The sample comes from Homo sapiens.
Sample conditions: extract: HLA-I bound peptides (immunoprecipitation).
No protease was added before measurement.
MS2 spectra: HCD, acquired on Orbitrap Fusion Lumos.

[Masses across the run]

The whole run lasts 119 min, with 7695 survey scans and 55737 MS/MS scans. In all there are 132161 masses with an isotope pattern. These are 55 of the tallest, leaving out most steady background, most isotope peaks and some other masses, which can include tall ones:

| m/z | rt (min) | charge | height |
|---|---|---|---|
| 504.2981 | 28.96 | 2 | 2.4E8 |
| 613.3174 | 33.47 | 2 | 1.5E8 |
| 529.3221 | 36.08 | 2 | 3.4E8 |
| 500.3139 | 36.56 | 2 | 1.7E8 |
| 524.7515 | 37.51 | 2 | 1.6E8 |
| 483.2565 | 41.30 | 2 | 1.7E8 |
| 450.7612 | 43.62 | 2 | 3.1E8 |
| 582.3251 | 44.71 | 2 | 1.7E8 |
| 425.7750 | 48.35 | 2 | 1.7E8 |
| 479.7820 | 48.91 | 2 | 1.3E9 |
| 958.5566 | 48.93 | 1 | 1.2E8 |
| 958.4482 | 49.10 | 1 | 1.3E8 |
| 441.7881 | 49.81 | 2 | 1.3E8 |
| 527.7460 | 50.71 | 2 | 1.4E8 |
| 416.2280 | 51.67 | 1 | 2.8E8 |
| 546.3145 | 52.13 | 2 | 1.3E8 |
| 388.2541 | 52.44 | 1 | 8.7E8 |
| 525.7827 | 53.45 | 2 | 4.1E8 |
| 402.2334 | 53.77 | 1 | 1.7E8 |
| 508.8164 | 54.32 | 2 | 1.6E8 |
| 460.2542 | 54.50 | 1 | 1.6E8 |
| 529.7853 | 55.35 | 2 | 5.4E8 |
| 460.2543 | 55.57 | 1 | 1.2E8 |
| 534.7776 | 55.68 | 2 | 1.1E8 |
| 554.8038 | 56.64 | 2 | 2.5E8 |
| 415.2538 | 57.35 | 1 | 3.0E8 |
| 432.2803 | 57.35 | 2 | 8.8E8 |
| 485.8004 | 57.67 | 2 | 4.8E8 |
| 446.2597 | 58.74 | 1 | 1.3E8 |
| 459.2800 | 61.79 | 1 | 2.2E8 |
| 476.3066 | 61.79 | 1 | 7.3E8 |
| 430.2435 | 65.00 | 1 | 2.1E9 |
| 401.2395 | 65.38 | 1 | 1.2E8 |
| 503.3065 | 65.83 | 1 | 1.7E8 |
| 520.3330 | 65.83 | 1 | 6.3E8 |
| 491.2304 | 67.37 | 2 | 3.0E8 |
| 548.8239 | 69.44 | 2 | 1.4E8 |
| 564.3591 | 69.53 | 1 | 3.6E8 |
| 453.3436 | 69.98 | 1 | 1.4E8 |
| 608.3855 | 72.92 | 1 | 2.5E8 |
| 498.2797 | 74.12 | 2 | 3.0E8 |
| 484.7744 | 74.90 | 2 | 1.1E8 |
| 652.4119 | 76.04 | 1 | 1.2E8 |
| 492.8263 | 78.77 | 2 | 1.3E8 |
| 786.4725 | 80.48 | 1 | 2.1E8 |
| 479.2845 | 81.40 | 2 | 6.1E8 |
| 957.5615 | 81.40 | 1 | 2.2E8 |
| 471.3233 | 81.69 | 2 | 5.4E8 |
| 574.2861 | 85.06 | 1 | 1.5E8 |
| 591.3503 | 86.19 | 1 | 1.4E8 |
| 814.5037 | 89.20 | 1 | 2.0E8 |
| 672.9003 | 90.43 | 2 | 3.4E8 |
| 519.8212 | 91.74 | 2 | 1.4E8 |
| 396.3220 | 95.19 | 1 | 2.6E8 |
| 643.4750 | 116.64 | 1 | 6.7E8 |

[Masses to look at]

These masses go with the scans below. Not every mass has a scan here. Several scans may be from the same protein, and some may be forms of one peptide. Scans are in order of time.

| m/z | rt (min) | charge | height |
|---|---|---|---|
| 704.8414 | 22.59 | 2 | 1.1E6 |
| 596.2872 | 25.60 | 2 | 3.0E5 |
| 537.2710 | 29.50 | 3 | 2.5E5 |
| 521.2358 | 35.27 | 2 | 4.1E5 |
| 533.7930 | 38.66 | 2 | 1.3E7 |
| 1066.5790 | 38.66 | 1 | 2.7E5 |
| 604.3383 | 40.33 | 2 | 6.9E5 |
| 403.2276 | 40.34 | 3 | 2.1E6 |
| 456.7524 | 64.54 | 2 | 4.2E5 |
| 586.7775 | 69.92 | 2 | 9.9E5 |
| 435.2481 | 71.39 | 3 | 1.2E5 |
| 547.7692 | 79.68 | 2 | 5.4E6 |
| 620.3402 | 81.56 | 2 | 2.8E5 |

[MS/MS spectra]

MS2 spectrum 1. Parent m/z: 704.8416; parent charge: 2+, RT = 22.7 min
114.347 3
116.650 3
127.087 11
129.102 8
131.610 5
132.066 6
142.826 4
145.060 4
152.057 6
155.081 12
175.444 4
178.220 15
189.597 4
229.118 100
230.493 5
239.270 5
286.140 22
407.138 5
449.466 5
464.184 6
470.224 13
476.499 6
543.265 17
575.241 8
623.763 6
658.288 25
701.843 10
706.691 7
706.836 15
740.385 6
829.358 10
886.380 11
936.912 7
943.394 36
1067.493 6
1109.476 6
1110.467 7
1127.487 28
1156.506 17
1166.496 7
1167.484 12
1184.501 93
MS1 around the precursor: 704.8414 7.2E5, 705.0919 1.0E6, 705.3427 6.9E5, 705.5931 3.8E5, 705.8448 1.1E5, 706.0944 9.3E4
Identified fragments: no assignments
Top candidate: no confident match

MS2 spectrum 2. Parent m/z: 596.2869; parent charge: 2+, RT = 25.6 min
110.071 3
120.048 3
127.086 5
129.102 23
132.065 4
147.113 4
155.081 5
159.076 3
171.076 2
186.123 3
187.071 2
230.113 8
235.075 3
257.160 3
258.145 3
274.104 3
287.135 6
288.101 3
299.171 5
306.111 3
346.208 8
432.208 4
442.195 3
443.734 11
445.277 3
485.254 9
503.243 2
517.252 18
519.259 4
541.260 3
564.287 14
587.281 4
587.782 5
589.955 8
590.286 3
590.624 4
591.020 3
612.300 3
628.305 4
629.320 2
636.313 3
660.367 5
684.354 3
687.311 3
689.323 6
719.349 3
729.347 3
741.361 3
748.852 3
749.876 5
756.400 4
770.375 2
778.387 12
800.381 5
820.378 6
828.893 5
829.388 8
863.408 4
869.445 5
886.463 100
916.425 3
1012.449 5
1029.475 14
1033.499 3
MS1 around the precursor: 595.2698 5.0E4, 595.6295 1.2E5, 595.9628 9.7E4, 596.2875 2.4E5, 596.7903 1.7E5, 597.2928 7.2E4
Identified fragments:
mz,ion
129.102,y1-H2O
147.113,y1
159.076,b2
235.075,internal SM[Oxidation]
257.160,y2-H2O
258.145,y2-NH3
288.101,b3-H2O
299.171,internal VAQ
306.111,b3
346.208,y3
442.195,internal PENT
443.734,y8++
445.277,y4
485.254,y9-CH4SO++
517.252,y9++
541.260,internal PENTV
564.287,p-CH4SO++
587.281,p-H2O++
587.782,p-H2O++ M+1
612.300,internal PENTVA
660.367,y6
886.463,y8
1033.499,y9
Top candidate: ASM[Oxidation]PENTVAQK, probability 0.99

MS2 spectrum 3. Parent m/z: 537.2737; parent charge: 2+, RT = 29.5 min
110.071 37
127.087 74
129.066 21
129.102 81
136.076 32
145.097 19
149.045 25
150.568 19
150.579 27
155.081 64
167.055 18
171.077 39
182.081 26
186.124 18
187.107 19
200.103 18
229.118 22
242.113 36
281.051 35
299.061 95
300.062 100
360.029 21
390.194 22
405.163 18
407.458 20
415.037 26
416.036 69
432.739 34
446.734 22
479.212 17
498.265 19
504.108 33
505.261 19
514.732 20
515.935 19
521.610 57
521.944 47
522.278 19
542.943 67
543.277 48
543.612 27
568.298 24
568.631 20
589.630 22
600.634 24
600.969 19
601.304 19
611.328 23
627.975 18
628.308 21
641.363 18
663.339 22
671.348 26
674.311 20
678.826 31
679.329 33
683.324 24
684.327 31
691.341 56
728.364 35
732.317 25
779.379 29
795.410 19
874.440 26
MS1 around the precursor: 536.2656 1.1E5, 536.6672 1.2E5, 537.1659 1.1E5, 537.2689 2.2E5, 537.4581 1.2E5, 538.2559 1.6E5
Identified fragments:
mz,ion
110.071,H immonium
136.076,Y immonium
182.081,y1
200.103,b2
390.194,b7++
446.734,b8++
522.278,b5
779.379,b7
874.440,y7
Top candidate: AQHKGQELY, probability 0.30

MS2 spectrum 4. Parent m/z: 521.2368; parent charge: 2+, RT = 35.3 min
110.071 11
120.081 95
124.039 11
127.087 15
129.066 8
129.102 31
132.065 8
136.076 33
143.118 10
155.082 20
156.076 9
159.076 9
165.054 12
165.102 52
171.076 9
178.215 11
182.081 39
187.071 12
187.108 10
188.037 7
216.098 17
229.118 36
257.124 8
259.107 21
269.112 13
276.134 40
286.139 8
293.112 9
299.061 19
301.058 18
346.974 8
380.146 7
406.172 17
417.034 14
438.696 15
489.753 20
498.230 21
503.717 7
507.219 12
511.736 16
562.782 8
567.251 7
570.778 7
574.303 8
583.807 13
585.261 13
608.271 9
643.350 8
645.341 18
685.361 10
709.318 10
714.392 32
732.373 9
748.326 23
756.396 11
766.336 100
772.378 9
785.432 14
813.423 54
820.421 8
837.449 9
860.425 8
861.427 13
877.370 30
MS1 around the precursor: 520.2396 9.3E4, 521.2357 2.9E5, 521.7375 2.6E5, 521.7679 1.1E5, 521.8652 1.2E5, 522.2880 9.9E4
Identified fragments:
mz,ion
110.071,H immonium
120.081,F immonium
136.076,Y immonium
159.076,internal GT
182.081,y1
259.107,b2-NH3
269.112,y2
276.134,b2
406.172,y3
438.696,y8-H2O++
507.219,y4
608.271,y5
709.318,y6
748.326,y7-H2O
766.336,y7
877.370,y8-NH3
Top candidate: FQGTTTHSY, probability 0.99
Likely also present: GM[Oxidation]QKLASQY [z=2] - b5 574.303, b6 645.341, b7 732.373, y7 837.449, b8 860.425

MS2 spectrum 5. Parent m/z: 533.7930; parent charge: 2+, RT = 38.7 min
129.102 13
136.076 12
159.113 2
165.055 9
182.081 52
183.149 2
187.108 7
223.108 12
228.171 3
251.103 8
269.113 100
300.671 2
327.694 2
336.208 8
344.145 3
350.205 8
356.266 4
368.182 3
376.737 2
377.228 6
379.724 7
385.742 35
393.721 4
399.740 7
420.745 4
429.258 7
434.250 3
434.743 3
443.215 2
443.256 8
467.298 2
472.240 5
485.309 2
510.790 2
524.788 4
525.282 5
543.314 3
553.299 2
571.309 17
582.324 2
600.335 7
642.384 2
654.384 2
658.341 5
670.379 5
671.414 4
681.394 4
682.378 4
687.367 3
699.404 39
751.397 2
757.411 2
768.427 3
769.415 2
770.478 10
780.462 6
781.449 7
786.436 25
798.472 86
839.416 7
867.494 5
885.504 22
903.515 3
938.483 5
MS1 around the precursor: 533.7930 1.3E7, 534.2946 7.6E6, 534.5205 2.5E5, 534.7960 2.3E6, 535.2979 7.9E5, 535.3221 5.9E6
Identified fragments:
mz,ion
136.076,Y immonium
159.113,internal VS-CO
182.081,y1
187.108,internal VS
228.171,b2
251.103,y2-H2O
269.113,y2
300.671,b5++
344.145,internal EDV
350.205,b6++
356.266,b3
368.182,y3
399.740,b7++
434.250,b8-H2O++
434.743,b8-NH3++
443.215,internal EDVV
443.256,b8++
467.298,b4-H2O
472.240,internal VKED
485.309,b4
524.788,p-H2O++
525.282,p-NH3++
582.324,b5-H2O
600.335,b5
681.394,b6-H2O
682.378,b6-NH3
699.404,b6
770.478,a7
780.462,b7-H2O
781.449,b7-NH3
798.472,b7
839.416,y7
867.494,b8-H2O
885.504,b8
938.483,y8
Top candidate: KVKEDVVSY, probability 0.99

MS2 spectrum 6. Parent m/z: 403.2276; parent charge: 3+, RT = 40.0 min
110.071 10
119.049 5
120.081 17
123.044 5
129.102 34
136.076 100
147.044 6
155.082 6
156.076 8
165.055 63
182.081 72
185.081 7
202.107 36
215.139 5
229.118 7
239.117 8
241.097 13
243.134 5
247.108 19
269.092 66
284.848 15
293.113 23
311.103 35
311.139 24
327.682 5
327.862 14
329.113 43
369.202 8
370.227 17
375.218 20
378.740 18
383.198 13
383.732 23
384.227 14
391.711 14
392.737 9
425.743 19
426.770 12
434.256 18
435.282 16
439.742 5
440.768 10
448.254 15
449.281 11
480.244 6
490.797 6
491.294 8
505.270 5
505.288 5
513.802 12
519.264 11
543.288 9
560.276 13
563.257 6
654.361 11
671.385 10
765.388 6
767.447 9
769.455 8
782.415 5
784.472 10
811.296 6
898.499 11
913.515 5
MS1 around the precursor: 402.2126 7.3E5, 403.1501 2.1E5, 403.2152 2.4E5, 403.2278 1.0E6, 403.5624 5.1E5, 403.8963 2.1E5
Identified fragments:
mz,ion
136.076,Y immonium
182.081,y1
293.113,y2-H2O
327.682,b5-NH3++
383.732,b6-H2O++
384.227,b6-NH3++
392.737,b6++
440.768,b7-NH3++
449.281,b7++
505.288,b8-NH3++
513.802,b8++
543.288,b4
654.361,b5-NH3
671.385,b5
767.447,b6-NH3
784.472,b6
Top candidate: KEREKILEY, probability 0.99

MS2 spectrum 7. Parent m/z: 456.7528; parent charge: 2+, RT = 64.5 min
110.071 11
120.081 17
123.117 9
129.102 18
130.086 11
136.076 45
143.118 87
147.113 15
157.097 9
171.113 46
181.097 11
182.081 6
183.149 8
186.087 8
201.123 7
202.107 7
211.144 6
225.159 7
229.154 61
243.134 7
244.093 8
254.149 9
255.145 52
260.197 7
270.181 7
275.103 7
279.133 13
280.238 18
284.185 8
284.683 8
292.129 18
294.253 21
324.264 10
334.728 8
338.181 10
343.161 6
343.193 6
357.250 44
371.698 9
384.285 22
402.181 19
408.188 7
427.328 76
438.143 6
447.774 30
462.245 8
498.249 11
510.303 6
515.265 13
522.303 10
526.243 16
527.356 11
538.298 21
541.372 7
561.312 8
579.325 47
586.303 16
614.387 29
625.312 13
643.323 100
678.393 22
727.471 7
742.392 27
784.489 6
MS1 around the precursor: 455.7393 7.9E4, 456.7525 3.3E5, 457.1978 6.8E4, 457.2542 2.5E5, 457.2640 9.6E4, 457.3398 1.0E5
Identified fragments:
mz,ion
110.071,H immonium
143.118,a2
171.113,b2
255.145,y2
270.181,b3
338.181,y3-CH4SO
371.698,y7++
402.181,y3
515.265,y4
522.303,y5-CH4SO
579.325,y6-CH4SO
586.303,y5
643.323,y6
678.393,y7-CH4SO
742.392,y7
Top candidate: GLVGALM[Oxidation]HV, probability 0.99

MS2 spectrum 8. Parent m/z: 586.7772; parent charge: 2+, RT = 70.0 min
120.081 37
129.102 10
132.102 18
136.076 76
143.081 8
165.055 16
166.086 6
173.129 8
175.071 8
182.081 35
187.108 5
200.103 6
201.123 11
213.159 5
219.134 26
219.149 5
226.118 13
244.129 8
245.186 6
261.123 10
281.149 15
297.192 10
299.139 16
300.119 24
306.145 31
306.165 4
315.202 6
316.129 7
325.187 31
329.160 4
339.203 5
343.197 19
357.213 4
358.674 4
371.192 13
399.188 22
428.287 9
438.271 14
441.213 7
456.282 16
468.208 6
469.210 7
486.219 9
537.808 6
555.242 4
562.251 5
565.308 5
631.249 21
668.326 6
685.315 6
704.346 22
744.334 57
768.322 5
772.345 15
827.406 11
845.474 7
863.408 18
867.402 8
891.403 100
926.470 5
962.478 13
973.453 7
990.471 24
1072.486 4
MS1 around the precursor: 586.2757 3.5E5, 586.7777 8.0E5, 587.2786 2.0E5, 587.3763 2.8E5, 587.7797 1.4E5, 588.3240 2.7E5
Identified fragments:
mz,ion
132.102,y1
136.076,Y immonium
143.081,b2
201.123,y2-H2O
219.134,y2
300.119,internal PSD
306.145,b3
306.165,y3
399.188,internal PSDV
441.213,a4
469.210,b4
486.219,internal PSDVS
704.346,y7
768.322,b7
Top candidate: AAYYPSDVSSL, probability 0.99

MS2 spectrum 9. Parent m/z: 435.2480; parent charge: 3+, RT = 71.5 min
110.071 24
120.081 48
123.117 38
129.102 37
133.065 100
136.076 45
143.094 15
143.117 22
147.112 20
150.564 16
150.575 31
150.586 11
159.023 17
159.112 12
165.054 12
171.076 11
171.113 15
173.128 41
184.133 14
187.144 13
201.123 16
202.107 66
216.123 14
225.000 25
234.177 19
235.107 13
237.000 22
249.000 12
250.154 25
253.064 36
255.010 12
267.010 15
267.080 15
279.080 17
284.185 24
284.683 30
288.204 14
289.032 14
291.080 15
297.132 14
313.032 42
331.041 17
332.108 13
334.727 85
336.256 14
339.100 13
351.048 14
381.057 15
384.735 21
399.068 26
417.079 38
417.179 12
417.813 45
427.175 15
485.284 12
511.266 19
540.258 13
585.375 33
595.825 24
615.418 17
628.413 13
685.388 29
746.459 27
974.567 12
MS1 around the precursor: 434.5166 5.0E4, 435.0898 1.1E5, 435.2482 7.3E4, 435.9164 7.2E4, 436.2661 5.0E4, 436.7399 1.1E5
Identified fragments:
mz,ion
129.102,y1-H2O
147.112,y1
187.144,y3++
595.825,y10++
615.418,y5
746.459,y6
974.567,y8
Top candidate: LTDDLMNKLLK, probability 0.90

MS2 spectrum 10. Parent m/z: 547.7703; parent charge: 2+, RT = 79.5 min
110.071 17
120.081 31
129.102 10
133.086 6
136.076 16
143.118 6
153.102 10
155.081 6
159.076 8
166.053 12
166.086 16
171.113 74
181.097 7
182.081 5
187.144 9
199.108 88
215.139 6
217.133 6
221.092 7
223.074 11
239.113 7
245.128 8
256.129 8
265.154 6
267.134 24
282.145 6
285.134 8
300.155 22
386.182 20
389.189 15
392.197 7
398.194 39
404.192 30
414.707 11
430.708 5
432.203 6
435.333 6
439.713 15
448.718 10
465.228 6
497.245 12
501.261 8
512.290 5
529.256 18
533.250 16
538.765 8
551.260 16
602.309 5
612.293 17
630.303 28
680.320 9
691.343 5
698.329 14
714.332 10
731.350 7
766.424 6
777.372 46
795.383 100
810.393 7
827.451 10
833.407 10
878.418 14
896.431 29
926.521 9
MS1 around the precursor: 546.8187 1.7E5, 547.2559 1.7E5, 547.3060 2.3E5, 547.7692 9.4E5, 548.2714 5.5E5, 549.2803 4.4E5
Identified fragments:
mz,ion
110.071,H immonium
120.081,F immonium
166.086,y1
171.113,a2
181.097,b2-H2O
199.108,b2
217.133,internal PF-CO
239.113,internal HT
245.128,internal PF
267.134,y2
282.145,b3-H2O
285.134,internal FH
300.155,b3
386.182,y3-H2O
389.189,y6-H2O++
392.197,internal PFF
398.194,y6++
404.192,y3
414.707,b7++
432.203,internal FFH
439.713,y7-H2O++
448.718,y7++
465.228,b8++
497.245,y8++
529.256,internal PFFH
533.250,y4-H2O
538.765,p-H2O++
551.260,y4
630.303,internal PFFHT
680.320,y5-H2O
691.343,b6
698.329,y5
777.372,y6-H2O
795.383,y6
810.393,b7-H2O
878.418,y7-H2O
896.431,y7
Top candidate: TPTPFFHTF, probability 0.99

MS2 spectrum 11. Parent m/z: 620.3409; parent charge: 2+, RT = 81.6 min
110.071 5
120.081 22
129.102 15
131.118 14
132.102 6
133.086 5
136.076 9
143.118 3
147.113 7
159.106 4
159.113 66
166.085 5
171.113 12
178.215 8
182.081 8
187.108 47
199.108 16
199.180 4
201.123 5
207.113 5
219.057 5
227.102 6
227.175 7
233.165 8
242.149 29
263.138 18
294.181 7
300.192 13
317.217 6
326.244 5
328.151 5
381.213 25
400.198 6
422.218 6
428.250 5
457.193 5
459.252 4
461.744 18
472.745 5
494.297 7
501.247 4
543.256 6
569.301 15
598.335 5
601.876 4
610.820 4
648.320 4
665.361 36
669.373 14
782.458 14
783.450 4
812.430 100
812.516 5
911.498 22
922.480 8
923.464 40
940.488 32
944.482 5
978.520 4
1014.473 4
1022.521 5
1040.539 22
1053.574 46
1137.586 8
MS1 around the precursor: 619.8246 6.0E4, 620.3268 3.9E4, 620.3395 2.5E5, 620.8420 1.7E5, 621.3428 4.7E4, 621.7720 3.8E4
Identified fragments:
mz,ion
120.081,F immonium
129.102,y1-H2O
147.113,y1
159.113,a2
187.108,b2
201.123,internal IS
242.149,internal LQ
294.181,y2
300.192,b3
381.213,y3
428.250,b4
461.744,y8-H2O++
494.297,y4
665.361,y6
812.430,y7
922.480,y8-H2O
923.464,y8-NH3
940.488,y8
1053.574,y9
Top candidate: SVLQFGNISFK, probability 0.99

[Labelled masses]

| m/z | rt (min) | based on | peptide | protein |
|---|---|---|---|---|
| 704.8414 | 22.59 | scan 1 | unassigned | - |
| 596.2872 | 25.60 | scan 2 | ASM[Oxidation]PENTVAQK | MYH10 |
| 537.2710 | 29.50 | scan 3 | AQHKGQELY (only a guess) | VPS13B, if the peptide is right |
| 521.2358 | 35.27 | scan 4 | FQGTTTHSY | MYO7A |
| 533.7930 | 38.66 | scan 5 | KVKEDVVSY | MYO7A |
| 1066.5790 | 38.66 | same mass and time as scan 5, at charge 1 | KVKEDVVSY | MYO7A |
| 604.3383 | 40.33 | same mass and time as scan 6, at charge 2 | KEREKILEY | DSP |
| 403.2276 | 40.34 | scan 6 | KEREKILEY | DSP |
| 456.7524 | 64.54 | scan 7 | GLVGALM[Oxidation]HV | WAS |
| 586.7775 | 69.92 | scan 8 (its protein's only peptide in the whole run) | AAYYPSDVSSL | ABHD6 (rests on one peptide) |
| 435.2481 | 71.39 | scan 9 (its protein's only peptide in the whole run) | LTDDLMNKLLK | FASTKD5 (rests on one peptide) |
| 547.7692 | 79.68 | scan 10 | TPTPFFHTF | WAS |
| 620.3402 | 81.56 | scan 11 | SVLQFGNISFK | MYH10 |

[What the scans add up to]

- Scans 2 and 11: 2 peptides of Myosin-10 (MYH10, P35580). These scans cover residues 352-362 and 370-380 of its 1976 residues.
- Scans 4 and 5: 2 peptides of Unconventional myosin-VIIa (MYO7A, Q13402). These scans cover residues 1009-1017 and 1453-1461 of its 2215 residues.
- Scans 7 and 10: 2 peptides of Actin nucleation-promoting factor WAS (WAS, P42768). These scans cover residues 109-117 and 465-473 of its 502 residues.